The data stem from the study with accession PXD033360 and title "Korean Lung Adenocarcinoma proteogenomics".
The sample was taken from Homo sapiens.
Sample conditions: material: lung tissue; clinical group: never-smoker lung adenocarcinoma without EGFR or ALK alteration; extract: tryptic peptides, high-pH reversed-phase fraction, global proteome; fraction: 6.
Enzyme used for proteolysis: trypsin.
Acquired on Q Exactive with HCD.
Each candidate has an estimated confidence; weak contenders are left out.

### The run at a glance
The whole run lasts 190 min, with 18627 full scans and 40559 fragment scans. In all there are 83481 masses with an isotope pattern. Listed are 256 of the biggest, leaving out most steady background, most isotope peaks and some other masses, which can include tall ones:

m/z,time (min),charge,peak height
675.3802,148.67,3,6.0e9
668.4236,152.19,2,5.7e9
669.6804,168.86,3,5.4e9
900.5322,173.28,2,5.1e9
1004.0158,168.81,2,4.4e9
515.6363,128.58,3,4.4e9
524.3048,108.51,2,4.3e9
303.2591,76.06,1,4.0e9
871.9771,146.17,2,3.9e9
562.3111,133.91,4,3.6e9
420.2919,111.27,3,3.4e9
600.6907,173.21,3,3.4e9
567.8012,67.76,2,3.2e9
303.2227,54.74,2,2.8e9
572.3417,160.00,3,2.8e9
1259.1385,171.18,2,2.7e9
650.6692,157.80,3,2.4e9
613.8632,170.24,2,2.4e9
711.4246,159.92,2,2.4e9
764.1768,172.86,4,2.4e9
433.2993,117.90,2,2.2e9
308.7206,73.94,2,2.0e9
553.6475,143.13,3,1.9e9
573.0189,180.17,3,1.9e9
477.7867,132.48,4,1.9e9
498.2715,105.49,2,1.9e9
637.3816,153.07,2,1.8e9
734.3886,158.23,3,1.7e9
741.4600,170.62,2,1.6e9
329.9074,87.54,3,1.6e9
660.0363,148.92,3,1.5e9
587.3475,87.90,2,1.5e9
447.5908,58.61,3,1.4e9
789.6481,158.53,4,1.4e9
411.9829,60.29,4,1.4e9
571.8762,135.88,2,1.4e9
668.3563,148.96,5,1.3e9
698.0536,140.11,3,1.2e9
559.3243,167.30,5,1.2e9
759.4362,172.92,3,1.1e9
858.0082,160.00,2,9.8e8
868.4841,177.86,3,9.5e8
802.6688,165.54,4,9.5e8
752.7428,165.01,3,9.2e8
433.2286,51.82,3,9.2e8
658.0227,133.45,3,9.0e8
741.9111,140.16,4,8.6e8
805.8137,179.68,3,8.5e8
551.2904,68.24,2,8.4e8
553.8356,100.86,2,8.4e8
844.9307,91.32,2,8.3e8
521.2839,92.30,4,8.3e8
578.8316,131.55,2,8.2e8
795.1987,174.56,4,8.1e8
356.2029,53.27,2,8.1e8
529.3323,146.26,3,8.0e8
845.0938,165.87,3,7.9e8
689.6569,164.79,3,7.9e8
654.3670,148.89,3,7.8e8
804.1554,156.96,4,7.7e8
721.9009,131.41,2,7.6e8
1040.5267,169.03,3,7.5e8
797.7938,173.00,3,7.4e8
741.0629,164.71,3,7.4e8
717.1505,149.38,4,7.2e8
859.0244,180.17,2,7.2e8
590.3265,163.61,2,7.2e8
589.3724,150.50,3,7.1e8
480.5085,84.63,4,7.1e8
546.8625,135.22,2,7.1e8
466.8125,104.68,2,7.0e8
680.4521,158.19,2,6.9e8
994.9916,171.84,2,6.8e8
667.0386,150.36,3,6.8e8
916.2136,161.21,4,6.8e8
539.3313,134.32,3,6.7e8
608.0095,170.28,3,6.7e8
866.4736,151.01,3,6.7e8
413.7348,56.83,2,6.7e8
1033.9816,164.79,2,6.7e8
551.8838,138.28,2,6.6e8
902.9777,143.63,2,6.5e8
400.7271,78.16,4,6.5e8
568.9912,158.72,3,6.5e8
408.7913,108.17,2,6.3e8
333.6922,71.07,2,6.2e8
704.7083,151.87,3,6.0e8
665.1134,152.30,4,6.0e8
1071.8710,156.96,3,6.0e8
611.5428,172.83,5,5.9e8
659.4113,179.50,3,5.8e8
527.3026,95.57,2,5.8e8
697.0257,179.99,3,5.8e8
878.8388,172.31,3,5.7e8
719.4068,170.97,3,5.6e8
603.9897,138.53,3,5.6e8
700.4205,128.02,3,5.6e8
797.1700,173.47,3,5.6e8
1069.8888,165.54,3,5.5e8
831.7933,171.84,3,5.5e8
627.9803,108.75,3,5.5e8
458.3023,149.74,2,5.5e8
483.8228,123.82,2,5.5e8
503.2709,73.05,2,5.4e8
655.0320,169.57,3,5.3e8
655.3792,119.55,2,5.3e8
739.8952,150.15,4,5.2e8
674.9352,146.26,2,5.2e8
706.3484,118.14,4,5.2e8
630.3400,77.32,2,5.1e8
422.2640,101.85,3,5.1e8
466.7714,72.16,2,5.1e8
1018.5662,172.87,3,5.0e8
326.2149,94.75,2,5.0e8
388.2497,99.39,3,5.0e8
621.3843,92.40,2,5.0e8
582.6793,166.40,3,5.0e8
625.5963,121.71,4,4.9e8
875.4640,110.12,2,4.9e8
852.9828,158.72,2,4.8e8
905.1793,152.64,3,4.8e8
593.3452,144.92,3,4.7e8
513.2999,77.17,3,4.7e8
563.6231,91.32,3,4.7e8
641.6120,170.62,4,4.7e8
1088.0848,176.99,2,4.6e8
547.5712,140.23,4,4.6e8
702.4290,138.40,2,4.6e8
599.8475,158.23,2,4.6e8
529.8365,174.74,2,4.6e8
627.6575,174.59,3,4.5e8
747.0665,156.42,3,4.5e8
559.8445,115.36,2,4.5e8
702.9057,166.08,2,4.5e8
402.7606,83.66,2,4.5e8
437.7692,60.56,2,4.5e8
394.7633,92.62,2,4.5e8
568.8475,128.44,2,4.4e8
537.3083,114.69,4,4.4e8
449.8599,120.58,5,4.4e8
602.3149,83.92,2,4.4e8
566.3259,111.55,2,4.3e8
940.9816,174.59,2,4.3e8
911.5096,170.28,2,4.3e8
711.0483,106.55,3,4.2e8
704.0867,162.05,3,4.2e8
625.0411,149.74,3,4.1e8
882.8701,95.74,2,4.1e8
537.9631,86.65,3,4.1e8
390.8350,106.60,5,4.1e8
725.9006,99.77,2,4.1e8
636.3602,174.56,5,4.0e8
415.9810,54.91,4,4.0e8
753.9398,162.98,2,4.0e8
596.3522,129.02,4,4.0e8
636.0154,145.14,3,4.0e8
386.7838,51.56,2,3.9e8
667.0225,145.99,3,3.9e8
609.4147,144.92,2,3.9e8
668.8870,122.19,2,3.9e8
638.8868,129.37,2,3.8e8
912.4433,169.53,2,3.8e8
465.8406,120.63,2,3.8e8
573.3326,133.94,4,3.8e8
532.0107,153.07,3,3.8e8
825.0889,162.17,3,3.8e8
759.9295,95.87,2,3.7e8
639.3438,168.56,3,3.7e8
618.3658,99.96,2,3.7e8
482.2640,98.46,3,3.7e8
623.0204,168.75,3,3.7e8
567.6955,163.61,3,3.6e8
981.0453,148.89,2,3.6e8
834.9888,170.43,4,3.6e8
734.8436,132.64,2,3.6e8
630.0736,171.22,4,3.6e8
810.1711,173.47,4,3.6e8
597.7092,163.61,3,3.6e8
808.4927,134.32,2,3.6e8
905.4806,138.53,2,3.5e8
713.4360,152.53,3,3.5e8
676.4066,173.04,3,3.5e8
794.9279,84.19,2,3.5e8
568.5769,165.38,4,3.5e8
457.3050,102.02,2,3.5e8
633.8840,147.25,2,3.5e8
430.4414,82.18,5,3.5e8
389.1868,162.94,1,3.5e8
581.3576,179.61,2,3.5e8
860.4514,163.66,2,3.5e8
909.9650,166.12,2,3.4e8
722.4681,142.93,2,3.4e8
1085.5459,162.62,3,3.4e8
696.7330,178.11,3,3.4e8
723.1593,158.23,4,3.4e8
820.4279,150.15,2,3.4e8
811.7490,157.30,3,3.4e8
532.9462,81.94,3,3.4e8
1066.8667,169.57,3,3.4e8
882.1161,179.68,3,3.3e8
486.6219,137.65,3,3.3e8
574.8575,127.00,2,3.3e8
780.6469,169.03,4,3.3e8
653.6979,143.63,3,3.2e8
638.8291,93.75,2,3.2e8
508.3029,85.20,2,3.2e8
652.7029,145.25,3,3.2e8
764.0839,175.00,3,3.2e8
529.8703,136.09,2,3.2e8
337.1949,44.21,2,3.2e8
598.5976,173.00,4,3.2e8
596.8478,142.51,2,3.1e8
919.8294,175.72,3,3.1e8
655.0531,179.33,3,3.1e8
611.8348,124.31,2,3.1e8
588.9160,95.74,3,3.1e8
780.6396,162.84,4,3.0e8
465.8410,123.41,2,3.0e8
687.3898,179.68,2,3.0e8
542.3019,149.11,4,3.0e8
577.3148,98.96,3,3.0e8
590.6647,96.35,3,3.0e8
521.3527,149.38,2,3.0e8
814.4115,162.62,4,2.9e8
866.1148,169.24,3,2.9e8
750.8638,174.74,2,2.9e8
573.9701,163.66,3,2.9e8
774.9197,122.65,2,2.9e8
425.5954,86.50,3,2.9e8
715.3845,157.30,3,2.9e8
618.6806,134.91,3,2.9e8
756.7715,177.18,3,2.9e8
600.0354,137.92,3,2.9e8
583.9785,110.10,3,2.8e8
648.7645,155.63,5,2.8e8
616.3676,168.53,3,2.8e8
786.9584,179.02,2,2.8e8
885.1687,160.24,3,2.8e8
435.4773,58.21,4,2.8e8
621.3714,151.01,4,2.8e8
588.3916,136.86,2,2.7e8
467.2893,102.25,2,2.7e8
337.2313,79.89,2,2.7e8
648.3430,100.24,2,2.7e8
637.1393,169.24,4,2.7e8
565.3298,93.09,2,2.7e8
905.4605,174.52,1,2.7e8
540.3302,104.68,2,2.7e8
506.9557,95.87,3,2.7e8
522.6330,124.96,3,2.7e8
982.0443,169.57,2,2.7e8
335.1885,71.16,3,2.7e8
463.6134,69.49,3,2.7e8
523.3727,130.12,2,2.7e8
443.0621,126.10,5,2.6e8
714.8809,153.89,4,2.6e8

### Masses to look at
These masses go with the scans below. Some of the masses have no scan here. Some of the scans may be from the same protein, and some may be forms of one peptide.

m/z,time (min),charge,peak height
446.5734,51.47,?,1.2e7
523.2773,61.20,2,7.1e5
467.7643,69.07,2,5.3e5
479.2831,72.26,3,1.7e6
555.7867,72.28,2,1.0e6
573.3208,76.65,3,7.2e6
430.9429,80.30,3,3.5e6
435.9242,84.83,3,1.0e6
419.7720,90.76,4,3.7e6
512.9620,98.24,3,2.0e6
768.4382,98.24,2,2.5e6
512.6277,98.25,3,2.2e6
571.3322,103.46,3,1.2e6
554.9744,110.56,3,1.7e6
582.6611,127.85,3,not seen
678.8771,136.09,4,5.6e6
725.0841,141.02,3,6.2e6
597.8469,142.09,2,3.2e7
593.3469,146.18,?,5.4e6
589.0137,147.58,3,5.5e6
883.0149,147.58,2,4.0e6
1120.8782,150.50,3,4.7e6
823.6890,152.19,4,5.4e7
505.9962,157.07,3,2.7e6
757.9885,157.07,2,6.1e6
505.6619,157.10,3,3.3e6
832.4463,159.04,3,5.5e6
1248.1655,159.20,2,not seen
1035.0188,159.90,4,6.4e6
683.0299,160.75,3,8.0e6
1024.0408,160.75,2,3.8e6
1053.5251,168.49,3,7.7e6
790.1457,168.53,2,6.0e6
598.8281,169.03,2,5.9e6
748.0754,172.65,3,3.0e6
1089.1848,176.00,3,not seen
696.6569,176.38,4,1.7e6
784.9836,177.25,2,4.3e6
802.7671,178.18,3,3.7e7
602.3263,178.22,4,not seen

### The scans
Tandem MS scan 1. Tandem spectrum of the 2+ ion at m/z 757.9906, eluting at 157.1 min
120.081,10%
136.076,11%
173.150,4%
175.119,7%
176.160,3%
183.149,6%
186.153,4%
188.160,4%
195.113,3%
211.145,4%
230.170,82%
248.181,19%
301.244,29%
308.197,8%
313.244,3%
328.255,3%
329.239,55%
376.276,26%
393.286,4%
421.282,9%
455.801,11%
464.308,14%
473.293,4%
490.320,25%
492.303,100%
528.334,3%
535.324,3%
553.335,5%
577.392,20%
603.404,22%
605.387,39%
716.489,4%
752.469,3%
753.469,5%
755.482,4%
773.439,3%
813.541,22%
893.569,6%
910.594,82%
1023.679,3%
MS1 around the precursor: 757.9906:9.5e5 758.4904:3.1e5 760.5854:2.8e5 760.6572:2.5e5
Possible identities:
1) (+229.16)-VYIPPIINK(+229.16) - very strong
Source protein: Hemicentin-1 (HMCN1, Q96RW7)
Matched peaks: y1 376.276; y2 490.320; y3 603.404; y4 716.489; y5 813.541; y6 910.594; y6++ 455.801; y7 1023.679; b1 329.239; b2 492.303; b3 605.387; y2-NH3 473.293; y6-NH3 893.569; a1 301.244; a2 464.308; a3 577.392; internal IP-CO 183.149; internal PP 195.113; internal IP 211.145; internal IPP 308.197; internal IPPI 421.282; internal PPIIN 535.324; imm Y 136.076; cleaved tag 230.170

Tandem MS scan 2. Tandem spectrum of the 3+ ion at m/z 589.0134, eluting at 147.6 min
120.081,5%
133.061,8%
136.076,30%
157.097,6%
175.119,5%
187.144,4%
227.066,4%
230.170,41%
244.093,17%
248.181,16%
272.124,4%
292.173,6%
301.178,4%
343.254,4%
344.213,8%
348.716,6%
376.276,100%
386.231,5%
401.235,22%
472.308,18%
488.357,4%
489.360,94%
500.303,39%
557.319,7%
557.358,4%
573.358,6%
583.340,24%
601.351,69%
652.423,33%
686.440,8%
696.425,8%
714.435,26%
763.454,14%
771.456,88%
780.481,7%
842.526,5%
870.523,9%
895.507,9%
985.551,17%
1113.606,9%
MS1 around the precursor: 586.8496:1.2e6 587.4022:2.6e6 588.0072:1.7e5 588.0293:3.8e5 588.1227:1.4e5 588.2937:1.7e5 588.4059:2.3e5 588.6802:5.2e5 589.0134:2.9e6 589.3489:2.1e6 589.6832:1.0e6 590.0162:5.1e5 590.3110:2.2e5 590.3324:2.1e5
Possible identities:
1) (+229.16)-NGVTLGVDQYLK(+229.16) - very strong
Source protein: Hemicentin-1 (HMCN1, Q96RW7)
Matched peaks: y1 376.276; y2 489.360; y3 652.423; y4 780.481; y5 895.507; b1 344.213; b2 401.235; b3 500.303; b4 601.351; b5 714.435; b6 771.456; b7 870.523; b8 985.551; b9 1113.606; y4-NH3 763.454; b5-H2O 696.425; a3 472.308; a4 573.358; a5 686.440; a7 842.526; p-NH3+++ 583.340; internal GV 157.097; internal DQ 244.093; internal GVD 272.124; imm Y 136.076; cleaved tag 230.170

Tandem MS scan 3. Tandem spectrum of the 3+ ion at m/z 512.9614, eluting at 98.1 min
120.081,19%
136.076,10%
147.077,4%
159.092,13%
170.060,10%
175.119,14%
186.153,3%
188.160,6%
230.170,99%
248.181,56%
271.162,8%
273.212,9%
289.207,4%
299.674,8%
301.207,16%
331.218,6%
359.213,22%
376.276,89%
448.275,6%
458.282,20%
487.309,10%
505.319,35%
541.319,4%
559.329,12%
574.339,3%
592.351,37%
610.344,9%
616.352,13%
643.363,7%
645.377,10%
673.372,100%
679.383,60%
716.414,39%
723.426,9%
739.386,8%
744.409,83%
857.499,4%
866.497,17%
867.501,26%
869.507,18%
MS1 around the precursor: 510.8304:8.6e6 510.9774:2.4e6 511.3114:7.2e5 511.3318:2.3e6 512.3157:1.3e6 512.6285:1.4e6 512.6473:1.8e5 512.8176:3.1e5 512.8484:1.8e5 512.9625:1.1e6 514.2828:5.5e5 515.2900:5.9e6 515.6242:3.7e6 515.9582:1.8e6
Possible identities:
1) (+229.16)-EVTGGAISSEK(+229.16) picked at isotope +1 - very strong
Source protein: Conserved oligomeric Golgi complex subunit 2 (COG2, Q14746)
Matched peaks: y1 376.276; y2 505.319; y3 592.351; y4 679.383; b1 359.213; b2 458.282; b3 559.329; b4 616.352; b5 673.372; b6 744.409; b7 857.499; y2-H2O 487.309; y3-H2O 574.339; b3-H2O 541.319; a1 331.218; a5 645.377; a6 716.414; cleaved tag 230.170

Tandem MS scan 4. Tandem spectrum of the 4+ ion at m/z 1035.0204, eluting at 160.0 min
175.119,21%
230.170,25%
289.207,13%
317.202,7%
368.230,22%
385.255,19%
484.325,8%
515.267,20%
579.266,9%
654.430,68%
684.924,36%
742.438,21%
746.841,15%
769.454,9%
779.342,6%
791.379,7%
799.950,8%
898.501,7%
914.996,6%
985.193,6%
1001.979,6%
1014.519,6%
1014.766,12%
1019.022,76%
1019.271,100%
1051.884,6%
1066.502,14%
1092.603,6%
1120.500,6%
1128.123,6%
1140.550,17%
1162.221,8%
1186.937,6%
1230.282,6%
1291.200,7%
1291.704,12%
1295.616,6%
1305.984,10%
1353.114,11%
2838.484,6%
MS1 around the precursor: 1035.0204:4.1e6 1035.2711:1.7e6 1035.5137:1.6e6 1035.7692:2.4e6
Possible identities:
1) (+229.16)-SM(+15.99)DFEEAERSEPTQALELTEDDIK(+229.16)EDGIVPLR - very strong
Source protein: Thioredoxin-like protein 1 (TXNL1, O43396)
Matched peaks: y1 175.119; y3 385.255; y4 484.325; y6 654.430; y7 769.454; y8 898.501; y10++ 684.924; y11++ 742.438; y12++ 799.950; y14++ 914.996; y17++ 1092.603; y18++ 1128.123; y21++ 1291.200; y24+++ 985.193; y26+++ 1051.884; y29+++ 1186.937; b1 317.202; b3 579.266; y3-NH3 368.230; b3-CH4SO 515.267; b5-CH4SO 791.379; b8-CH4SO 1120.500; a1 289.207; p-CH4SO++++ 1019.022; cleaved tag 230.170; p-CH4SO++++ 13C 1019.271; y21++ 13C 1291.704

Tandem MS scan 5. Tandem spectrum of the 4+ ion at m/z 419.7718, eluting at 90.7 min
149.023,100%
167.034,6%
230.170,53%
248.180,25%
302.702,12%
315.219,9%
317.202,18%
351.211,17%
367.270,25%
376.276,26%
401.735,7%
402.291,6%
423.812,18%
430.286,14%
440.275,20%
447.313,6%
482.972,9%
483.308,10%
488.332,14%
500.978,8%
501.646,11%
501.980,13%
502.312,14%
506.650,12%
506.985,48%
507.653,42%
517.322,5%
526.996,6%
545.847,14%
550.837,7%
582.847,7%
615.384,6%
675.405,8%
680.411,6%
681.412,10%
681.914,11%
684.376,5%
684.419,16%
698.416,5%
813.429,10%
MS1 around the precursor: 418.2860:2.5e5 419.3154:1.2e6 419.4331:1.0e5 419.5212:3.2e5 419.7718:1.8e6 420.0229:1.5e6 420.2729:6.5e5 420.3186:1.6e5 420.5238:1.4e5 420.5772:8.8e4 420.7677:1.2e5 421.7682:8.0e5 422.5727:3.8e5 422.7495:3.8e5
Possible identities:
1) (+229.16)-SIRDEIK(+229.16)K(+229.16) - very strong
Source protein: Enhancer of mRNA-decapping protein 4 (EDC4, Q6P2E9)
Matched peaks: y1 376.276; y2++ 367.270; y3++ 423.812; y4++ 488.332; y5++ 545.847; b1 317.202; b2 430.286; b4++ 351.211; y6-NH3++ 615.384; b5-NH3 813.429; a2 402.291; cleaved tag 230.170

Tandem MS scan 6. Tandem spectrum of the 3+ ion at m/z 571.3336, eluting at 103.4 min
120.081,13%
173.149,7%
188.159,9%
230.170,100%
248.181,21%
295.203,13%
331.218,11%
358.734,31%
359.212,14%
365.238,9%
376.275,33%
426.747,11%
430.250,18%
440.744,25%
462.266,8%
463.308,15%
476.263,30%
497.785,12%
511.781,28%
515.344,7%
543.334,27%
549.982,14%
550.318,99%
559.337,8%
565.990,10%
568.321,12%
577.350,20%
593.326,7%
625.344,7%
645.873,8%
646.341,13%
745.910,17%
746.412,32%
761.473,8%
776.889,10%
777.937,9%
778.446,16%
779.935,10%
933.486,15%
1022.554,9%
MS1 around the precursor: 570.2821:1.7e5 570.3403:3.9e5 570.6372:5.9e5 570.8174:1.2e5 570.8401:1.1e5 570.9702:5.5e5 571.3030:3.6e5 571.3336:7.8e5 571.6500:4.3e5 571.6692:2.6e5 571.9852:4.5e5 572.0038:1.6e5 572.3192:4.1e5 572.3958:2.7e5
Possible identities: unassigned

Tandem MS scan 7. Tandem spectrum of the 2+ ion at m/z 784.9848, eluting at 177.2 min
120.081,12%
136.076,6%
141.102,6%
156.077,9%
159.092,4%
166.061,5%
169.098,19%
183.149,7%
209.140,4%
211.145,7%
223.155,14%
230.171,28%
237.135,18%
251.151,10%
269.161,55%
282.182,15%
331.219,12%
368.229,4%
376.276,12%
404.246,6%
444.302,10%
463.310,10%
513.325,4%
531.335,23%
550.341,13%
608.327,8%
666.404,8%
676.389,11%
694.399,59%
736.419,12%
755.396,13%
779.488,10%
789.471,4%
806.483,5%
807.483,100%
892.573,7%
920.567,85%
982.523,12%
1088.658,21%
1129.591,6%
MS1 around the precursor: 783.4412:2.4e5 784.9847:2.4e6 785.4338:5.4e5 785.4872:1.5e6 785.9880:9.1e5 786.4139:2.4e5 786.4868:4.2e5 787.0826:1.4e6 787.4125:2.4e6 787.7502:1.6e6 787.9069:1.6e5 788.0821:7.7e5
Possible identities:
1) (+229.16)-TLSYLLPAIVHI - very strong
Source protein: Probable ATP-dependent RNA helicase DDX5 (DDX5, P17844)
Matched peaks: y2 269.161; y3 368.229; b1 331.219; b2 444.302; b3 531.335; b4 694.399; b5 807.483; b6 920.567; b8 1088.658; y2-H2O 251.151; b3-H2O 513.325; b4-H2O 676.389; b5-H2O 789.471; a4 666.404; a5 779.488; a6 892.573; internal PA-CO 141.102; internal PA 169.098; internal LP-CO 183.149; internal VH-CO 209.140; internal LP 211.145; internal VH 237.135; internal LPA 282.182; imm Y 136.076; cleaved tag 230.171

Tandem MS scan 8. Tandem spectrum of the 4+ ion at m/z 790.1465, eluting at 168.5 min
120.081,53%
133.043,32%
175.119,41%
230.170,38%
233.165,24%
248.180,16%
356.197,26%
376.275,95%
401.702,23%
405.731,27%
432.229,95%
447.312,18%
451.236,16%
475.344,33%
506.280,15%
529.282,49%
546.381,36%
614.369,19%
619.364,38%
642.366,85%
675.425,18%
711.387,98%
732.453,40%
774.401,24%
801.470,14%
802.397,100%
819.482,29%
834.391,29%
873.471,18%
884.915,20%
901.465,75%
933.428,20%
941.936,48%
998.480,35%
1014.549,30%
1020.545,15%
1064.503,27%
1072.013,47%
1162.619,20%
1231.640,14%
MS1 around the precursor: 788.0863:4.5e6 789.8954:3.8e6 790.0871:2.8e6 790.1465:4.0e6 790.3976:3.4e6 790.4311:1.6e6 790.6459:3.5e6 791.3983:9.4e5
Possible identities:
1) (+229.16)-SDPLC(+57.02)VLFLNTSGQQWYEVERTER picked at isotope +1 - strong
Source protein: Copine-3 (CPNE3, O75131)
Matched peaks: y1 175.119; y13++ 834.391; y14++ 884.915; y15++ 941.936; y16++ 998.480; y17++ 1072.013; b2 432.229; b3 529.282; b4 642.366; b5 802.397; b6 901.465; b7 1014.549; y8-NH3 1064.503; y15-NH3++ 933.428; a4 614.369; a5 774.401; a6 873.471; imm F 120.081; imm C(cam) 133.043; cleaved tag 230.170

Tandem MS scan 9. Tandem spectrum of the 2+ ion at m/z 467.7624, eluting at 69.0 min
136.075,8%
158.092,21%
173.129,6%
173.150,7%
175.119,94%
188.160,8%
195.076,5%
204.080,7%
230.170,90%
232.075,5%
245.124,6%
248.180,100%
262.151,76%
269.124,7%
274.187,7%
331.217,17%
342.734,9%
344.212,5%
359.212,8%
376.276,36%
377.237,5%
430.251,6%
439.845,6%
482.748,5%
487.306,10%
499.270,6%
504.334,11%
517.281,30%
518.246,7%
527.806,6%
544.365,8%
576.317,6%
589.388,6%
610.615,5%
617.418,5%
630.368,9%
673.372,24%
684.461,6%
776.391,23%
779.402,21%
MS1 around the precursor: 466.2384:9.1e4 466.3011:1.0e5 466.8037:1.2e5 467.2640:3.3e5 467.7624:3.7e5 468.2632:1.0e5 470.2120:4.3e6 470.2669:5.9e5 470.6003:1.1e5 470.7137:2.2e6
Possible identities: unassigned

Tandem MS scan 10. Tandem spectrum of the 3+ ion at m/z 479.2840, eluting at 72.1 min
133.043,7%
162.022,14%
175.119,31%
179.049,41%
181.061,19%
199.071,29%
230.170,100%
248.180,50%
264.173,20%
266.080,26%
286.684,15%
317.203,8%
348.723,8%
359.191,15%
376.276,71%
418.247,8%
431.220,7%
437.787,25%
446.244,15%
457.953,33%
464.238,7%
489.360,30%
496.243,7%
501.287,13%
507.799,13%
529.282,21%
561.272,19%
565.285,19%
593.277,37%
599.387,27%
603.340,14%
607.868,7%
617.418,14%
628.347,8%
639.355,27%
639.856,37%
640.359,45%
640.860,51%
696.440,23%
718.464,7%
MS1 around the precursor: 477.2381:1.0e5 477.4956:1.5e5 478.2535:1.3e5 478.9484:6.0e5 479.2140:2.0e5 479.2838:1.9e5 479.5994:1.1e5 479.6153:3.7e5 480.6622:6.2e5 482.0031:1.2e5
Possible identities:
1) (+229.16)-SEDRTQLK(+229.16) picked at isotope +1 - very strong
Source protein: HIRA-interacting protein 3 (HIRIP3, Q9BW71)
Matched peaks: y1 376.276; y2 489.360; y3 617.418; y4 718.464; y5++ 437.787; b1 317.203; b2 446.244; b3 561.272; b4++ 359.191; a2 418.247; cleaved tag 230.170

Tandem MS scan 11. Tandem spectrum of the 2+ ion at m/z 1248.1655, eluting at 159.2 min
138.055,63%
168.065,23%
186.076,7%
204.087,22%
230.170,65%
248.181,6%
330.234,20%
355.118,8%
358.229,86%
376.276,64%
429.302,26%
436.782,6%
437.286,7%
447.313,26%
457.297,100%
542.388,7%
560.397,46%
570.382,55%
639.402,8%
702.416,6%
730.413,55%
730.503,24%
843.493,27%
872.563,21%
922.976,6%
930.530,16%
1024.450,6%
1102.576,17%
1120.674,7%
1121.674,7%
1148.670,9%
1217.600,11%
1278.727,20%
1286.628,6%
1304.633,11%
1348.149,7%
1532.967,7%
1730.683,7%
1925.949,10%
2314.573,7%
Possible identities:
1) (+229.16)-QVIC(+57.02)LSGDDSSTC(+57.02)IGILAK(+229.16) - very strong
Source protein: Enhancer of mRNA-decapping protein 4 (EDC4, Q6P2E9)
Matched peaks: y1 376.276; y2 447.313; y3 560.397; y5 730.503; y10 1278.727; y16 1925.949; b1 358.229; b2 457.297; b3 570.382; b4 730.413; b5 843.493; b6 930.530; b8 1102.576; b9 1217.600; b10 1304.633; b10-H2O 1286.628; a1 330.234; a2 429.302; a3 542.388; a4 702.416; cleaved tag 230.170

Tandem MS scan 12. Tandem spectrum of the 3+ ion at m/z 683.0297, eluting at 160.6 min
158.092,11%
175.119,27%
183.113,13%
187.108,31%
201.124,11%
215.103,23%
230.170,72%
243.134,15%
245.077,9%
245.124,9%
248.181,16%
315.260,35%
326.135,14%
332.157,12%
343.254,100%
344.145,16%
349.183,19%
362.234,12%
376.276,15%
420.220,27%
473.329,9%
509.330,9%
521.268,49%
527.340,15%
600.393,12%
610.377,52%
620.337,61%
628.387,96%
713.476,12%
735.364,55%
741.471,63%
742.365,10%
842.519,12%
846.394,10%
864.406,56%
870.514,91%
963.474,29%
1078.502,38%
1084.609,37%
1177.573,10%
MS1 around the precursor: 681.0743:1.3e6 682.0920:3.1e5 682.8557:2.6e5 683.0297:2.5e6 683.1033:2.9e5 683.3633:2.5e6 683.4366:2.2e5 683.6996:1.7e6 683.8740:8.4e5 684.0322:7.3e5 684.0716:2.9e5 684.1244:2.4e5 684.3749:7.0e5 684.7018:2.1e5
Possible identities:
1) (+229.16)-IPSTLEVDVEDVTASSR - very strong
Source protein: Protein THEMIS2 (THEMIS2, Q5TEJ8)
Matched peaks: y1 175.119; y3 349.183; y4 420.220; y5 521.268; y6 620.337; y7 735.364; y8 864.406; y9 963.474; y10 1078.502; y11 1177.573; b1 343.254; b3 527.340; b4 628.387; b5 741.471; b6 870.514; b8 1084.609; y1-NH3 158.092; y2-NH3 245.124; y3-NH3 332.157; y8-H2O 846.394; b3-H2O 509.330; b4-H2O 610.377; a1 315.260; a4 600.393; a5 713.476; a6 842.519; internal VT-H2O 183.113; internal VD-CO 187.108; internal VT 201.124; internal VD 215.103; internal LE 243.134; internal ED 245.077; internal EVD-H2O 326.135; internal EVD 344.145; cleaved tag 230.170

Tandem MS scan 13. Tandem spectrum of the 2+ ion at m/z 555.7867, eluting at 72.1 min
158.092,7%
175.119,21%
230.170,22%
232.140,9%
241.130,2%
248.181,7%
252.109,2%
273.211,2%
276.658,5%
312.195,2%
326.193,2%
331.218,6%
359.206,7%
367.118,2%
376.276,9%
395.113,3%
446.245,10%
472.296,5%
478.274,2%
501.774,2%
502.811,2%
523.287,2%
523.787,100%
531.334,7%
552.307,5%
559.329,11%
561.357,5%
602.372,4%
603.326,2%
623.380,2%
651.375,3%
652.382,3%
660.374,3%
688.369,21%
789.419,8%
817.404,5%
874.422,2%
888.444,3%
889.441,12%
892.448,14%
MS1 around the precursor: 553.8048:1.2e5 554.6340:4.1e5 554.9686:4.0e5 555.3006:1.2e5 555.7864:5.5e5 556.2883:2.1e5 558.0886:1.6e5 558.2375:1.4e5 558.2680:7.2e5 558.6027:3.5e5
Possible identities:
1) (+229.16)-ESIETM(+15.99)R - very strong
Source protein: Transmembrane emp24 domain-containing protein 1 (TMED1, Q13445)
Matched peaks: y1 175.119; b2 446.245; b3 559.329; b4 688.369; b5 789.419; y1-NH3 158.092; y3-CH4SO 359.206; a1 331.218; a3 531.334; a4 660.374; p-CH4SO++ 523.787; cleaved tag 230.170

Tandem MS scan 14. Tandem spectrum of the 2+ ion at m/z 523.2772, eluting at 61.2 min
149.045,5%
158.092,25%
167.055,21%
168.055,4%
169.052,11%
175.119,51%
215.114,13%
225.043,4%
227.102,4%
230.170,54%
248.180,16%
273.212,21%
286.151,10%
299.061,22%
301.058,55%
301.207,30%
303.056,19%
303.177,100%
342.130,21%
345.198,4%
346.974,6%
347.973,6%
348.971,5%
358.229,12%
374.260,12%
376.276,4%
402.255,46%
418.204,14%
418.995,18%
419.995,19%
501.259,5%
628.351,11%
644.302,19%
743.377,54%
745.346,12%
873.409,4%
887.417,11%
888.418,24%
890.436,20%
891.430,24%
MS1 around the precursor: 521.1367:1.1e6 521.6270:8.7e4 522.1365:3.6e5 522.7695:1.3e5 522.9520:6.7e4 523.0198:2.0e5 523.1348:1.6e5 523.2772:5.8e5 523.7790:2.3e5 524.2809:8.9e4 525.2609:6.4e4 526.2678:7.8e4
Possible identities:
1) (+229.16)-ATPEDAGR - very strong
Source protein: Hemicentin-1 (HMCN1, Q96RW7)
Matched peaks: y1 175.119; y3 303.177; y4 418.204; y6 644.302; y7 745.346; b1 301.207; b2 402.255; b4 628.351; b5 743.377; y1-NH3 158.092; y2-NH3 215.114; y3-NH3 286.151; a1 273.212; a2 374.260; internal PE 227.102; internal PED 342.130; cleaved tag 230.170

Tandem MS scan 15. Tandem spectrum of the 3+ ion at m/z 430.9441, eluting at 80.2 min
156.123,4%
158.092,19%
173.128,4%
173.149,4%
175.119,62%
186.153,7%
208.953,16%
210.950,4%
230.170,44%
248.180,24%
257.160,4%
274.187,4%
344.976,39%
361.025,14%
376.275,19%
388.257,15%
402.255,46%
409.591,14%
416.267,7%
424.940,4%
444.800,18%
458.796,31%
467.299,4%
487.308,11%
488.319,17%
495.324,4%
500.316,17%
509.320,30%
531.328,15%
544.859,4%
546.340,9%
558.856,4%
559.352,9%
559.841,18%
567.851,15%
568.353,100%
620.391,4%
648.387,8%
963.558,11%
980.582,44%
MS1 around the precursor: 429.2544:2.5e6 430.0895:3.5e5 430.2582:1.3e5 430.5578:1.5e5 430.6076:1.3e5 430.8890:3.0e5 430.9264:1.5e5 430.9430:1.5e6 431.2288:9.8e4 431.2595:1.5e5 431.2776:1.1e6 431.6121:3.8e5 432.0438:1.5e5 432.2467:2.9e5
Possible identities:
1) (+229.16)-SK(+229.16)EITVR - strong
Source protein: Probable ATP-dependent RNA helicase DDX5 (DDX5, P17844)
Matched peaks: y1 175.119; y2 274.187; y4 488.319; b3++ 402.255; b4++ 458.796; b5++ 509.320; b6++ 558.856; y1-NH3 158.092; y2-NH3 257.160; b5-H2O++ 500.316; p-H2O+++ 424.940; cleaved tag 230.170

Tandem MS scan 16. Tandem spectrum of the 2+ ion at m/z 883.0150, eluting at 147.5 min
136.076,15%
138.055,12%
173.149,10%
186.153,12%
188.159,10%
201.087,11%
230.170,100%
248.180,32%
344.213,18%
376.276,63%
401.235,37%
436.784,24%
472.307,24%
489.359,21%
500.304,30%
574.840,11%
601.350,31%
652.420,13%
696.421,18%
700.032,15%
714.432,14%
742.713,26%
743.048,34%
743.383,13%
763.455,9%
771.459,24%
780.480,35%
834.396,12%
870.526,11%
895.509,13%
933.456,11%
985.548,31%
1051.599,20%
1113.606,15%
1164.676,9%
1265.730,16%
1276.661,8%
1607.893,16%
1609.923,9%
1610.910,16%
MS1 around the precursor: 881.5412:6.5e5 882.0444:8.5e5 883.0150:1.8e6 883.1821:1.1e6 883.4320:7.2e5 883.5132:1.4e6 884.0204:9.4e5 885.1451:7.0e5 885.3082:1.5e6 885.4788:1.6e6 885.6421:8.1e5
Same neutral mass as scan 2, in a different charge state and at about the same time. The peaks in common include scan 2's b7, b8, b9, y1, y2, y3, y4 and y5.
Possible identities:
1) (+229.16)-NGVTLGVDQYLK(+229.16) - very strong
Source protein: Hemicentin-1 (HMCN1, Q96RW7)
Matched peaks: y1 376.276; y2 489.359; y3 652.420; y4 780.480; y5 895.509; y7 1051.599; y8 1164.676; y9 1265.730; b1 344.213; b2 401.235; b3 500.304; b4 601.350; b5 714.432; b6 771.459; b7 870.526; b8 985.548; b9 1113.606; b10 1276.661; y4-NH3 763.455; b5-H2O 696.421; a3 472.307; imm Y 136.076; cleaved tag 230.170

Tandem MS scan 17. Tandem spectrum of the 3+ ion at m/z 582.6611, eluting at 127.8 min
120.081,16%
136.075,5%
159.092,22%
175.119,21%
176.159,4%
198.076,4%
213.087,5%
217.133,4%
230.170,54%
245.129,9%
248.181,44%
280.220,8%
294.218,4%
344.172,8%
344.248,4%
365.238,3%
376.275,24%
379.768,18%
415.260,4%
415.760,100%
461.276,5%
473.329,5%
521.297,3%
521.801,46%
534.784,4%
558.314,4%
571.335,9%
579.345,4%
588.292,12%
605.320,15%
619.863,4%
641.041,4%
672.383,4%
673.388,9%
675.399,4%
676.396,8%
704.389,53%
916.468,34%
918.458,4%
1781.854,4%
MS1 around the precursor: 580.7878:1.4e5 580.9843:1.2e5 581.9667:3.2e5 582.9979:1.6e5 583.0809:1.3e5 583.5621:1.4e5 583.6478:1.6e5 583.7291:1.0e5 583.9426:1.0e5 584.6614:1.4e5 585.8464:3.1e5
Possible identities:
1) (+229.16)-K(+229.16)QDPDVPFWR - very strong
Source protein: Enhancer of mRNA-decapping protein 4 (EDC4, Q6P2E9)
Matched peaks: y1 175.119; y4 605.320; y5 704.389; y7 916.468; b1++ 294.218; b3++ 415.760; b5++ 521.801; b6++ 571.335; b7++ 619.863; y2-NH3 344.172; y4-NH3 588.292; internal DP 213.087; internal PF-CO 217.133; internal PF 245.129; imm F 120.081; imm W 159.092; cleaved tag 230.170

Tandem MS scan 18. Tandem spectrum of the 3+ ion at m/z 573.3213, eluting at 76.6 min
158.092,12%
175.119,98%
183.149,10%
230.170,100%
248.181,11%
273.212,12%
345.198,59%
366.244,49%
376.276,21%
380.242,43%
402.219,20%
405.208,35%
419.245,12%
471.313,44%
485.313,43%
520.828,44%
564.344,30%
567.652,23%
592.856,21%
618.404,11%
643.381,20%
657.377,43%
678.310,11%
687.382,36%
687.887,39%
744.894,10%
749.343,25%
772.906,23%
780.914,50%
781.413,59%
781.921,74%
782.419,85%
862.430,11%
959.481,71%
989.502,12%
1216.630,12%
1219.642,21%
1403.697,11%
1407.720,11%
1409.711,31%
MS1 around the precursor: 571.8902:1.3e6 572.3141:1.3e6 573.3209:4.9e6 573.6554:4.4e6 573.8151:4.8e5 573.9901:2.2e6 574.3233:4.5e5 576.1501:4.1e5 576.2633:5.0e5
Possible identities:
1) (+229.16)-DGK(+229.16)PIASGETER - very strong
Source protein: Hemicentin-1 (HMCN1, Q96RW7)
Matched peaks: y1 175.119; y3 405.208; y6 678.310; y7 749.343; y8 862.430; y9 959.481; y11++ 687.382; b1 345.198; b2 402.219; b3++ 380.242; b5++ 485.313; b6++ 520.828; b7++ 564.344; b8++ 592.856; b9++ 657.377; y1-NH3 158.092; p-NH3+++ 567.652; cleaved tag 230.170; y11++ 13C 687.887

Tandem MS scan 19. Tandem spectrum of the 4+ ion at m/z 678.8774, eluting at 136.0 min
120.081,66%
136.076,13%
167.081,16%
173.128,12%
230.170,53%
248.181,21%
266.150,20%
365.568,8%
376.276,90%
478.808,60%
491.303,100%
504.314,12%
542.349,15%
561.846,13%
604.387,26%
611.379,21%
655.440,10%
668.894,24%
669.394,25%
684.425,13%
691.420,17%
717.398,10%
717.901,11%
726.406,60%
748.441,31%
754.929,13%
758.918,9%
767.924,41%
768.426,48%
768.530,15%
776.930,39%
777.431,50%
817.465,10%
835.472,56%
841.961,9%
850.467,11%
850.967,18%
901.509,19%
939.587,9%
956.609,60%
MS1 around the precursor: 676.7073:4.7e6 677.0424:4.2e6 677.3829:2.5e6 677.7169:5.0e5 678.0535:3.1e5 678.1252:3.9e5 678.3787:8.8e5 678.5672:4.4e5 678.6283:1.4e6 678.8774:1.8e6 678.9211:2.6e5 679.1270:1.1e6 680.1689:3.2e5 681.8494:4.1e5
Possible identities:
1) (+229.16)-RVVALSM(+15.99)SPVDDTFISGSLDK(+229.16) picked at isotope +1 - strong
2) (+229.16)-RVVALSMSP(+15.99)VDDTFISGSLDK(+229.16) picked at isotope +1 - very weak
The peaks do not settle the modification site.
Source protein: WD repeat-containing protein 82 (WDR82, Q6UXN9)
Matched peaks (best match): y1 376.276; y2 491.303; y3 604.387; y4 691.420; y5 748.441; y6 835.472; b4 655.440; b5 768.530; y6-H2O 817.465; imm F 120.081; cleaved tag 230.170

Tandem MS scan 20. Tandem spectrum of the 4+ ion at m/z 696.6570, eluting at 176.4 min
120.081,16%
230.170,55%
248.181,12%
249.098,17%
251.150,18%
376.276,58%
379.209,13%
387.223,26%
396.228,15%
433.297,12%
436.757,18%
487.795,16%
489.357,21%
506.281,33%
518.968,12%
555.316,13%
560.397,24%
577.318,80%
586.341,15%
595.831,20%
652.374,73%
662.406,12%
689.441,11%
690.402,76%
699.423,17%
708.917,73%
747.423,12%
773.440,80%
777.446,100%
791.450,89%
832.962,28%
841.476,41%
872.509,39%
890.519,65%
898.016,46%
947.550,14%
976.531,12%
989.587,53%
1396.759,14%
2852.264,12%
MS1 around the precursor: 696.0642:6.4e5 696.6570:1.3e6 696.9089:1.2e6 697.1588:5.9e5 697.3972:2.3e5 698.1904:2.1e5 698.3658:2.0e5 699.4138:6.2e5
Possible identities:
1) (+229.16)-FEALTVVIQHLLSEREEALK(+229.16) - very strong
Source protein: Microtubule-associated tumor suppressor 1 (MTUS1, Q9ULD2)
Matched peaks: y1 376.276; y2 489.357; y3 560.397; y4 689.441; y6++ 487.795; y8++ 595.831; y9++ 652.374; y10++ 708.917; y11++ 777.446; y12++ 841.476; y13++ 898.016; y14++ 947.550; b2 506.281; b3 577.318; b4 690.402; b5 791.450; b6 890.519; b7 989.587; y12-NH3++ 832.962; b5-H2O 773.440; b6-H2O 872.509; a4 662.406; internal HL 251.150; internal IQH 379.209; imm F 120.081; cleaved tag 230.170

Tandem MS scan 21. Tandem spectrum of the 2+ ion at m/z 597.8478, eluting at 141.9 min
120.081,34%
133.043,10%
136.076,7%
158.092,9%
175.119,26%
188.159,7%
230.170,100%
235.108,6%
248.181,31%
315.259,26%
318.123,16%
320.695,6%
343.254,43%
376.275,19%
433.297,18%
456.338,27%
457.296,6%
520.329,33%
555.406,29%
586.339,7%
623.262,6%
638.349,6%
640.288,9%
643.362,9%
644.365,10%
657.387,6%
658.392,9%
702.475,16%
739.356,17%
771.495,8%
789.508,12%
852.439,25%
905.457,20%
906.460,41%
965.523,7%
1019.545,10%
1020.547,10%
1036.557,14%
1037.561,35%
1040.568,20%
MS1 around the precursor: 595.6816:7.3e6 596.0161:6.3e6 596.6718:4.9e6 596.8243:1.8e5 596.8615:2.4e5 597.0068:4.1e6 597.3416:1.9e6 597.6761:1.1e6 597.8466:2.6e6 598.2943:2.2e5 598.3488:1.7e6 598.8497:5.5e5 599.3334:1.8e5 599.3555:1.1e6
Possible identities:
1) (+229.16)-IIVFSAC(+57.02)R - very strong
Source protein: Rho GTPase-activating protein 1 (ARHGAP1, Q07960)
Matched peaks: y1 175.119; y5 640.288; y6 739.356; y7 852.439; b1 343.254; b2 456.338; b3 555.406; b4 702.475; b5 789.508; y1-NH3 158.092; y2-NH3 318.123; y5-NH3 623.262; b5-H2O 771.495; a1 315.259; internal FS 235.108; imm F 120.081; imm C(cam) 133.043; cleaved tag 230.170
Probably mixed in: (+229.16)-INEGFDLLHSGK(+229.16) [z=3] - y1 376.275; y2 433.297; b2 457.296; y3 520.329; b3 586.339; b4 643.362; y4 657.387; b6 905.457

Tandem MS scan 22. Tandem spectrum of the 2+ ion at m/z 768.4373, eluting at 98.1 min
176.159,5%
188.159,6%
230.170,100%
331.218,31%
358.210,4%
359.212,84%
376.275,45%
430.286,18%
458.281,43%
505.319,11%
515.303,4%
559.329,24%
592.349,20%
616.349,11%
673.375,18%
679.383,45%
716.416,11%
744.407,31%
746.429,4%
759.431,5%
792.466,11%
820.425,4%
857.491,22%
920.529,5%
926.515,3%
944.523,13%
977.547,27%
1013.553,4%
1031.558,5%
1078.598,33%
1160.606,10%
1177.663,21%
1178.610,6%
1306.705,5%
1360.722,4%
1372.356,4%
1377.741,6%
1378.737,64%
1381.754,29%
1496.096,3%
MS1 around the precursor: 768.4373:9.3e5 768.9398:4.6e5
Possible identities:
1) (+229.16)-EVTGGAISSEK(+229.16) - very strong
Source protein: Conserved oligomeric Golgi complex subunit 2 (COG2, Q14746)
Matched peaks: y1 376.275; y2 505.319; y3 592.349; y4 679.383; y5 792.466; y7 920.529; y8 977.547; y9 1078.598; y10 1177.663; b1 359.212; b2 458.281; b3 559.329; b4 616.349; b5 673.375; b6 744.407; b7 857.491; b8 944.523; b9 1031.558; b10 1160.606; b8-H2O 926.515; b9-H2O 1013.553; a1 331.218; a2 430.286; a6 716.416; p-H2O++ 759.431; cleaved tag 230.170

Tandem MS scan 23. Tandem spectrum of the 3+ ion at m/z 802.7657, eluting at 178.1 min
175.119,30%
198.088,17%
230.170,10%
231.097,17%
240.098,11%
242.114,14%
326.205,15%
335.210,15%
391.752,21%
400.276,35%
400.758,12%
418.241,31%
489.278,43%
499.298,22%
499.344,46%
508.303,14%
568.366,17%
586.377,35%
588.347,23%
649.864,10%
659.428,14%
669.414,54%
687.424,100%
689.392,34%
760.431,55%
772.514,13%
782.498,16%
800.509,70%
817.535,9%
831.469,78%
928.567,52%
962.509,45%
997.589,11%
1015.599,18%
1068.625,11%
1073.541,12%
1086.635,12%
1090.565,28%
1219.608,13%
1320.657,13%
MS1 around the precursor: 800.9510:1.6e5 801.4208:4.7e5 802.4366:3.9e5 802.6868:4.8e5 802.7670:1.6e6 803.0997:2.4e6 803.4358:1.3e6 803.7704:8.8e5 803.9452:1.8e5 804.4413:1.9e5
Possible identities:
1) (+229.16)-GLVSTLQSATEQMAATVAGSVR - very strong
Source protein: Enhancer of mRNA-decapping protein 4 (EDC4, Q6P2E9)
Matched peaks: y1 175.119; y4 418.241; y5 489.278; y6 588.347; y7 689.392; y8 760.431; y9 831.469; y10 962.509; y11 1090.565; y12 1219.608; y13 1320.657; b2 400.276; b3 499.344; b4 586.377; b5 687.424; b6 800.509; b7 928.567; b8 1015.599; b9 1086.635; y11-NH3 1073.541; b4-H2O 568.366; b5-H2O 669.414; b6-H2O 782.498; b8-H2O 997.589; b9-H2O 1068.625; a5 659.428; a6 772.514; internal TE 231.097; cleaved tag 230.170

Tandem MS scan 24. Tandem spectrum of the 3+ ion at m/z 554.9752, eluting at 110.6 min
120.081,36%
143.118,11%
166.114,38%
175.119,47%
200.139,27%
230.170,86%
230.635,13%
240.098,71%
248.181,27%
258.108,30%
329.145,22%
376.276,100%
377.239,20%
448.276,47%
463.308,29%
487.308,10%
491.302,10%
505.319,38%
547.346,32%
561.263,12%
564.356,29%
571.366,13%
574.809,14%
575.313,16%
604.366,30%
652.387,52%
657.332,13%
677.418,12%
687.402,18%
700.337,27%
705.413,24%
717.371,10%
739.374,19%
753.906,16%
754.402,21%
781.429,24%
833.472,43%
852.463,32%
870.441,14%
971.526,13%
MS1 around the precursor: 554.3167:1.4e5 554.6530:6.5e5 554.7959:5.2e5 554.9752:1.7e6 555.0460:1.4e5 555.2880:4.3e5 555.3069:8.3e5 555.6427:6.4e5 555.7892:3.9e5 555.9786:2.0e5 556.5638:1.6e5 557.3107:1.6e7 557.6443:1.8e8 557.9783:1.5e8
Possible identities:
1) (+229.16)-FAVGTAGLGAEERR - very strong
Source protein: Beta-1,3-galactosyltransferase 6 (B3GALT6, Q96L58)
Matched peaks: y1 175.119; y2++ 166.114; y3++ 230.635; y6 717.371; b1 377.239; b2 448.276; b3 547.346; b4 604.366; b5 705.413; b7 833.472; y6-NH3 700.337; y8-NH3 870.441; b5-H2O 687.402; a5 677.418; internal GAE-H2O 240.098; internal GAE 258.108; imm F 120.081; cleaved tag 230.170

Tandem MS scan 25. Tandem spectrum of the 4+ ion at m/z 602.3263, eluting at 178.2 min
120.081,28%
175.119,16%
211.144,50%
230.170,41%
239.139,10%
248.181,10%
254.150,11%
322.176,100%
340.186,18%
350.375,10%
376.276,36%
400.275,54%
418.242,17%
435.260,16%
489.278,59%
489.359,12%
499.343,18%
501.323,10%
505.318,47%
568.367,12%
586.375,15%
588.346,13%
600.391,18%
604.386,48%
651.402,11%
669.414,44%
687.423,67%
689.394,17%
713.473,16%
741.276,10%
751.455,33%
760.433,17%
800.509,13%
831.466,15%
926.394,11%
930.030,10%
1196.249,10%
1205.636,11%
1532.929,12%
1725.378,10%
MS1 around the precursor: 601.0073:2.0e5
Same neutral mass as scan 23, in a different charge state and at about the same time. The peaks in common include scan 23's b6, y1, y4, y5, y6, y7, y8 and y9.
Possible identities:
1) (+229.16)-GLVSTLQSATEQMAATVAGSVR - very strong
Source protein: Enhancer of mRNA-decapping protein 4 (EDC4, Q6P2E9)
Matched peaks: y1 175.119; y4 418.242; y5 489.278; y6 588.346; y7 689.394; y8 760.433; y9 831.466; b2 400.275; b3 499.343; b4 586.375; b5 687.423; b6 800.509; b4-H2O 568.367; b5-H2O 669.414; cleaved tag 230.170

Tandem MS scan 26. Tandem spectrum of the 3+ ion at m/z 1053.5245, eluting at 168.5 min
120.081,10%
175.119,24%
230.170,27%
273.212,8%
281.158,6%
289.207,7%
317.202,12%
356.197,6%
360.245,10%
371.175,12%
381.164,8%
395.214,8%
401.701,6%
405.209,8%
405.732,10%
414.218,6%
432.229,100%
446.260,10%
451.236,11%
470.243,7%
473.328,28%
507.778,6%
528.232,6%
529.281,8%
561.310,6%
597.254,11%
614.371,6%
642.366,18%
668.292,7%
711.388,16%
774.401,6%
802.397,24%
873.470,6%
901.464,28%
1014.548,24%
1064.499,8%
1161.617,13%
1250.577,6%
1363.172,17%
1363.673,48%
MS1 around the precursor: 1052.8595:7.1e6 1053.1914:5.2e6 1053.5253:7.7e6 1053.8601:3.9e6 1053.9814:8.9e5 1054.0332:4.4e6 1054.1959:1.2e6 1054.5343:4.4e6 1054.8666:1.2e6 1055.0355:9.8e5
Possible identities:
1) (+229.16)-SDPLC(+57.02)VLFLNTSGQQWYEVERTER picked at isotope +2 - moderate
2) (+229.16)-SDPLC(+57.02)VLFLN(+0.98)TSGQQWYEVERTER picked at isotope +1 - very weak
The extra dalton could be deamidation or an isotope peak.
Source protein: Copine-3 (CPNE3, O75131)
Matched peaks (best match): y1 175.119; y3 405.209; y4 561.310; y4++ 281.158; y6++ 395.214; y22++ 1363.172; b1 317.202; b2 432.229; b3 529.281; b4 642.366; b5 802.397; b6 901.464; b7 1014.548; b8 1161.617; y8-NH3 1064.499; y9-NH3 1250.577; b2-H2O 414.218; a1 289.207; a4 614.371; a5 774.401; a6 873.470; internal PLC(+57.02) 371.175; internal PLC(+57.02)V 470.243; imm F 120.081; cleaved tag 230.170; y22++ 13C 1363.673

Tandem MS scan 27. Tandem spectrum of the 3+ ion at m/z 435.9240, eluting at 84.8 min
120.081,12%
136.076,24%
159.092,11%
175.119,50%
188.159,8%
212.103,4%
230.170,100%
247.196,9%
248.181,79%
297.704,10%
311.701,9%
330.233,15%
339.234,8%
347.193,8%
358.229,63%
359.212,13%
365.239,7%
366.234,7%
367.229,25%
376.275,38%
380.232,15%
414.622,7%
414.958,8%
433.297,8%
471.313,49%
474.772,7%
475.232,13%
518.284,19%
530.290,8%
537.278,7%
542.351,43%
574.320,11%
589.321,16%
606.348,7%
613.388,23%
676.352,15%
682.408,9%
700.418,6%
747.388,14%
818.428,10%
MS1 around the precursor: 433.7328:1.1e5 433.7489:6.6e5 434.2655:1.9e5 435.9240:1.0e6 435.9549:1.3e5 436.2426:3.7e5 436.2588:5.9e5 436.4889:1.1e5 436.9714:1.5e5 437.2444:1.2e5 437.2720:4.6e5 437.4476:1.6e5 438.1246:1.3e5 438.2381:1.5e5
Possible identities:
1) (+229.16)-QLAASAGFRR - very strong
Source protein: eEF1A lysine and N-terminal methyltransferase (METTL13, Q8N6R0)
Matched peaks: y1 175.119; y5 606.348; y6++ 347.193; y9++ 474.772; b1 358.229; b2 471.313; b3 542.351; b4 613.388; b5 700.418; y4-NH3 518.284; y5-NH3 589.321; y6-NH3 676.352; y7-NH3 747.388; y8-NH3 818.428; b5-H2O 682.408; a1 330.233; imm F 120.081; cleaved tag 230.170

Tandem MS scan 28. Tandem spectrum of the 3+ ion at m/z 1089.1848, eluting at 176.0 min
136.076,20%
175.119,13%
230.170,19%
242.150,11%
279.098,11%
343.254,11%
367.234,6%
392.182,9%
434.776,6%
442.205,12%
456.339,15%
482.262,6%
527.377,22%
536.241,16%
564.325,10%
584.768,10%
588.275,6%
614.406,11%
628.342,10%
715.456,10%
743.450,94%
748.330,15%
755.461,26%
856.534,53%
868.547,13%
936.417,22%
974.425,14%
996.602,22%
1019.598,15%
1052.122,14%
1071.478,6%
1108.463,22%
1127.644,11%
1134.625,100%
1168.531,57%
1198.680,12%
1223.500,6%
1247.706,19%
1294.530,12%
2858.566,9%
Possible identities:
1) (+229.16)-LLASEIYDILQSSNMADGDSFNEM(+15.99)NSR - weak
2) (+229.16)-LLASEIYDILQSSNM(+15.99)ADGDSFNEMNSR - weak
The peaks do not settle the modification site.
Source protein: Armadillo repeat-containing protein 1 (ARMC1, Q9NVT9)
Matched peaks (best match): y1 175.119; b1 343.254; b2 456.339; b3 527.377; b4 614.406; b5 743.450; b6 856.534; b7 1019.598; b8 1134.625; b9 1247.706; y5-CH4SO 588.275; y8-CH4SO 936.417; y10-CH4SO 1108.463; y11-CH4SO 1223.500; y12-CH4SO 1294.530; a5 715.456; internal LQ 242.150; internal YD 279.098; internal IYD 392.182; imm Y 136.076; cleaved tag 230.170

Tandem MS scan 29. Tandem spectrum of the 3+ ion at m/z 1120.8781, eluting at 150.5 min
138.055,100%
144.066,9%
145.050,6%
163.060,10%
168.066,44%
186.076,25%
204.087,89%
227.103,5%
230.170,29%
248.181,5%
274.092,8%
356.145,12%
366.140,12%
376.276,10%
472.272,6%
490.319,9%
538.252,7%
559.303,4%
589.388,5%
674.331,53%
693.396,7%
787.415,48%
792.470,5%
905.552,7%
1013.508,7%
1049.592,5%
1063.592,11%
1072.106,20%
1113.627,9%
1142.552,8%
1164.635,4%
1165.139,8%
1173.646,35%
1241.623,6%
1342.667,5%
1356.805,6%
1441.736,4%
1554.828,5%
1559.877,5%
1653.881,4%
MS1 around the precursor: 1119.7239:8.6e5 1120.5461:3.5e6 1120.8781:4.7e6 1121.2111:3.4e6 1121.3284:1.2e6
Possible identities:
1) (+229.16)-GANSDLPEEVTVLVNK(+229.16) with an N-glycan of about 1216 Da, composition not settled, taking the precursor as the M+1 isotope peak - strong
Source protein: Hemicentin-1 (HMCN1, Q96RW7)
Matched peaks: y1 376.276; y2 490.319; y3 589.388; y10 1356.805; b3 472.272; b4 559.303; b5 674.331; b6 787.415; b8 1013.508; b9 1142.552; b10 1241.623; b11 1342.667; b12 1441.736; b13 1554.828; b14 1653.881; HexNAc fragment 138.055; HexNAc fragment 144.066; HexNAc-2H2O 168.066; HexNAc-H2O 186.076; HexNAc 204.087; HexHexNAc 366.140; Y0++ 1072.106; Y1++ 1173.646; internal PE 227.103; internal PEE 356.145; cleaved tag 230.170

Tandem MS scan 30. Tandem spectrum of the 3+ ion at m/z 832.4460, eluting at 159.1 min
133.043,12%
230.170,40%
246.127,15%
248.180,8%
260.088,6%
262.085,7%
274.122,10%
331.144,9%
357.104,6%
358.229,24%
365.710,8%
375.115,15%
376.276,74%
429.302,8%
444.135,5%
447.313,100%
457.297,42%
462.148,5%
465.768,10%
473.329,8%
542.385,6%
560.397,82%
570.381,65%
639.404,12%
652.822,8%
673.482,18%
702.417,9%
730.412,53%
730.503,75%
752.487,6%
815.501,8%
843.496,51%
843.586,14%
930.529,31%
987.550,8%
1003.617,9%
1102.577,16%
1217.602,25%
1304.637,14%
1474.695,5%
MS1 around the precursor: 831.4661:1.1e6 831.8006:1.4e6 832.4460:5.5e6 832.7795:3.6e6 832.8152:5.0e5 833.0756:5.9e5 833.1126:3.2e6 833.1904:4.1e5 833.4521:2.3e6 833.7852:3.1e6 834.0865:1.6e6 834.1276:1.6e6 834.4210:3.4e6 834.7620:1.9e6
Same neutral mass as scan 11, in a different charge state and at about the same time. The peaks in common include scan 11's b6, b8, b9, b10, y1, y2, y3 and y5.
Possible identities:
1) (+229.16)-QVIC(+57.02)LSGDDSSTC(+57.02)IGILAK(+229.16) - very strong
Source protein: Enhancer of mRNA-decapping protein 4 (EDC4, Q6P2E9)
Matched peaks: y1 376.276; y2 447.313; y3 560.397; y4 673.482; y5 730.503; y6 843.586; y7 1003.617; b1 358.229; b2 457.297; b3 570.381; b4 730.412; b5 843.496; b6 930.529; b7 987.550; b8 1102.577; b9 1217.602; b10 1304.637; b12-H2O 1474.695; a2 429.302; a3 542.385; a4 702.417; a5 815.501; internal IC(+57.02)-CO 246.127; internal SGD 260.088; internal TC(+57.02) 262.085; internal IC(+57.02) 274.122; internal C(+57.02)IG 331.144; internal SGDD 375.115; imm C(cam) 133.043; cleaved tag 230.170

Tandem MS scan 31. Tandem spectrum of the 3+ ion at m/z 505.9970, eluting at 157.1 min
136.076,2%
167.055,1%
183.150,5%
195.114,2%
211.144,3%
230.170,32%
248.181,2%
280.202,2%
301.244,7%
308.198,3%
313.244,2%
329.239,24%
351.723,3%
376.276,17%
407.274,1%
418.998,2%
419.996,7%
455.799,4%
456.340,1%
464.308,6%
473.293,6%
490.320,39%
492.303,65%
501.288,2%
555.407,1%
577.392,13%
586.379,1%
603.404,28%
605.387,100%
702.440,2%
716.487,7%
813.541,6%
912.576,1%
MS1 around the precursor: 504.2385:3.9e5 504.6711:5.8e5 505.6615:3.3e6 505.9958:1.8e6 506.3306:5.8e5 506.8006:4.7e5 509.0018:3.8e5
Possible identities:
1) (+229.16)-VYIPPIINK(+229.16) picked at isotope +1 - very strong
Source protein: Hemicentin-1 (HMCN1, Q96RW7)
Matched peaks: y1 376.276; y2 490.320; y3 603.404; y4 716.487; y5 813.541; y5++ 407.274; y6++ 455.799; b1 329.239; b2 492.303; b3 605.387; b4 702.440; b6 912.576; y2-NH3 473.293; y3-NH3 586.379; a1 301.244; a2 464.308; a3 577.392; internal IP-CO 183.150; internal PP 195.114; internal IP 211.144; internal IPP 308.198; imm Y 136.076; cleaved tag 230.170

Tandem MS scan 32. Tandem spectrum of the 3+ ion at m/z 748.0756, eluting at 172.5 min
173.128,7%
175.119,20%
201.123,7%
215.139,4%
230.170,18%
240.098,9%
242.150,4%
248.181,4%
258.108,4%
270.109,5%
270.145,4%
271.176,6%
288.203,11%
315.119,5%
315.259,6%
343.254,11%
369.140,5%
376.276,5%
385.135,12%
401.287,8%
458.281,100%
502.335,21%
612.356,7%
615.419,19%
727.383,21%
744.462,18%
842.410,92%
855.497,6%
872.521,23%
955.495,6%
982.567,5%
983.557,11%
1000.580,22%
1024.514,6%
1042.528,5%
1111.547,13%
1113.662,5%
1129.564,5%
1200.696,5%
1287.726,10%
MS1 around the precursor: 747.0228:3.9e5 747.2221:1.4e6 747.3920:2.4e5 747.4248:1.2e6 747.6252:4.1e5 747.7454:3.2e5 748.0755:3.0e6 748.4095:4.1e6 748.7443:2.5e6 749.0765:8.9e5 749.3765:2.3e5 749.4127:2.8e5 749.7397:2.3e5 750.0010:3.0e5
Possible identities:
1) (+229.16)-LDPGDDISSLQQEITILR - very strong
Source protein: Mitogen-activated protein kinase kinase kinase kinase 2 (MAP4K2, Q12851)
Matched peaks: y1 175.119; y2 288.203; y3 401.287; y4 502.335; y5 615.419; y6 744.462; y7 872.521; y8 1000.580; y9 1113.662; y10 1200.696; y11 1287.726; b1 343.254; b2 458.281; b4 612.356; b5 727.383; b6 842.410; b7 955.495; b8 1042.528; b9 1129.564; y2-NH3 271.176; y7-NH3 855.497; y8-H2O 982.567; y8-NH3 983.557; b8-H2O 1024.514; b9-H2O 1111.547; a1 315.259; internal IS-CO 173.128; internal IS 201.123; internal IT 215.139; internal QE-H2O 240.098; internal LQ 242.150; internal QE 258.108; internal DPG 270.109; internal DPGD 385.135; cleaved tag 230.170

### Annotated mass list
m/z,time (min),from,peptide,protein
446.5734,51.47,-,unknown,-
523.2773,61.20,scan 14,(+229.16)-ATPEDAGR,HMCN1
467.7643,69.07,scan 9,unknown,-
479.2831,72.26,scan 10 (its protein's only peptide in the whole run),(+229.16)-SEDRTQLK(+229.16) picked at isotope +1,HIRIP3 (rests on one peptide)
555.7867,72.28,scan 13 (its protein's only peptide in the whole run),(+229.16)-ESIETM(+15.99)R,TMED1 (rests on one peptide)
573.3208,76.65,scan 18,(+229.16)-DGK(+229.16)PIASGETER,HMCN1
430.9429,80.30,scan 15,(+229.16)-SK(+229.16)EITVR,DDX5
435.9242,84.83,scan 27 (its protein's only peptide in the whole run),(+229.16)-QLAASAGFRR,METTL13 (rests on one peptide)
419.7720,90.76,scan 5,(+229.16)-SIRDEIK(+229.16)K(+229.16),EDC4
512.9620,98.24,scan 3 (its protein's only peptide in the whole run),(+229.16)-EVTGGAISSEK(+229.16) picked at isotope +1,COG2 (rests on one peptide)
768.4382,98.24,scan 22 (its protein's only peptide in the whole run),(+229.16)-EVTGGAISSEK(+229.16),COG2 (rests on one peptide)
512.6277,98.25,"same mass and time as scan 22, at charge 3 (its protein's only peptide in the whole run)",(+229.16)-EVTGGAISSEK(+229.16),COG2 (rests on one peptide)
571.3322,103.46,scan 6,unknown,-
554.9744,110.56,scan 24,(+229.16)-FAVGTAGLGAEERR,B3GALT6
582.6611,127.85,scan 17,(+229.16)-K(+229.16)QDPDVPFWR,EDC4
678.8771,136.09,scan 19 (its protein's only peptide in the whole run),(+229.16)-RVVALSM(+15.99)SPVDDTFISGSLDK(+229.16) picked at isotope +1 (site uncertain),WDR82 (rests on one peptide)
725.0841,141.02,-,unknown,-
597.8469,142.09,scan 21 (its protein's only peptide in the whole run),(+229.16)-IIVFSAC(+57.02)R,ARHGAP1 (rests on one peptide)
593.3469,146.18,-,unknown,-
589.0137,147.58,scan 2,(+229.16)-NGVTLGVDQYLK(+229.16),HMCN1
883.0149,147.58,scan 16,(+229.16)-NGVTLGVDQYLK(+229.16),HMCN1
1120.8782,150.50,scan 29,"(+229.16)-GANSDLPEEVTVLVNK(+229.16), glycosylated (about 1216 Da of glycan, composition uncertain), taking the precursor as the M+1 isotope peak",HMCN1
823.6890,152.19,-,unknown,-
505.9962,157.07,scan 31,(+229.16)-VYIPPIINK(+229.16) picked at isotope +1,HMCN1
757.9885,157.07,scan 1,(+229.16)-VYIPPIINK(+229.16),HMCN1
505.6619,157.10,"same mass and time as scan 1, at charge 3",(+229.16)-VYIPPIINK(+229.16),HMCN1
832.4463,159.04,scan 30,(+229.16)-QVIC(+57.02)LSGDDSSTC(+57.02)IGILAK(+229.16),EDC4
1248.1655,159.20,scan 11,(+229.16)-QVIC(+57.02)LSGDDSSTC(+57.02)IGILAK(+229.16),EDC4
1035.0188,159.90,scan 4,(+229.16)-SM(+15.99)DFEEAERSEPTQALELTEDDIK(+229.16)EDGIVPLR,TXNL1
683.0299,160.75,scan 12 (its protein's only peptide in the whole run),(+229.16)-IPSTLEVDVEDVTASSR,THEMIS2 (rests on one peptide)
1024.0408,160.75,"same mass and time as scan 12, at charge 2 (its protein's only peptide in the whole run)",(+229.16)-IPSTLEVDVEDVTASSR,THEMIS2 (rests on one peptide)
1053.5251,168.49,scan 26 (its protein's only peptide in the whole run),(+229.16)-SDPLC(+57.02)VLFLNTSGQQWYEVERTER picked at isotope +2 (uncertain),CPNE3 (rests on one peptide)
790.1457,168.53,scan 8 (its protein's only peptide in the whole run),(+229.16)-SDPLC(+57.02)VLFLNTSGQQWYEVERTER picked at isotope +1,CPNE3 (rests on one peptide)
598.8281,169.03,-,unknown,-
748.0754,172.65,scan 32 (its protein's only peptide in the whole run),(+229.16)-LDPGDDISSLQQEITILR,MAP4K2 (rests on one peptide)
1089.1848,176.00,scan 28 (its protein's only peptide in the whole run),(+229.16)-LLASEIYDILQSSNMADGDSFNEM(+15.99)NSR (site uncertain),ARMC1 (rests on one peptide)
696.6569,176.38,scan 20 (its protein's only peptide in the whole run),(+229.16)-FEALTVVIQHLLSEREEALK(+229.16),MTUS1 (rests on one peptide)
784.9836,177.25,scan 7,(+229.16)-TLSYLLPAIVHI,DDX5
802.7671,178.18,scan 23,(+229.16)-GLVSTLQSATEQMAATVAGSVR,EDC4
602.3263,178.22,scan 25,(+229.16)-GLVSTLQSATEQMAATVAGSVR,EDC4

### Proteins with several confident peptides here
- Scans 1, 2, 14, 16, 18, 29 and 31: 5 peptides of Hemicentin-1 (HMCN1, Q96RW7). These scans cover residues 466-477, 1421-1428, 2663-2671, 2873-2888 and 3283-3294 of its 5635 residues.
- Scans 5, 11, 17, 23, 25 and 30: 4 peptides of Enhancer of mRNA-decapping protein 4 (EDC4, Q6P2E9). These scans cover residues 78-96, 359-368, 1042-1049 and 1176-1197 of its 1401 residues.
- Scans 7 and 15: 2 peptides of Probable ATP-dependent RNA helicase DDX5 (DDX5, P17844). These scans cover residues 79-85 and 145-156 of its 614 residues.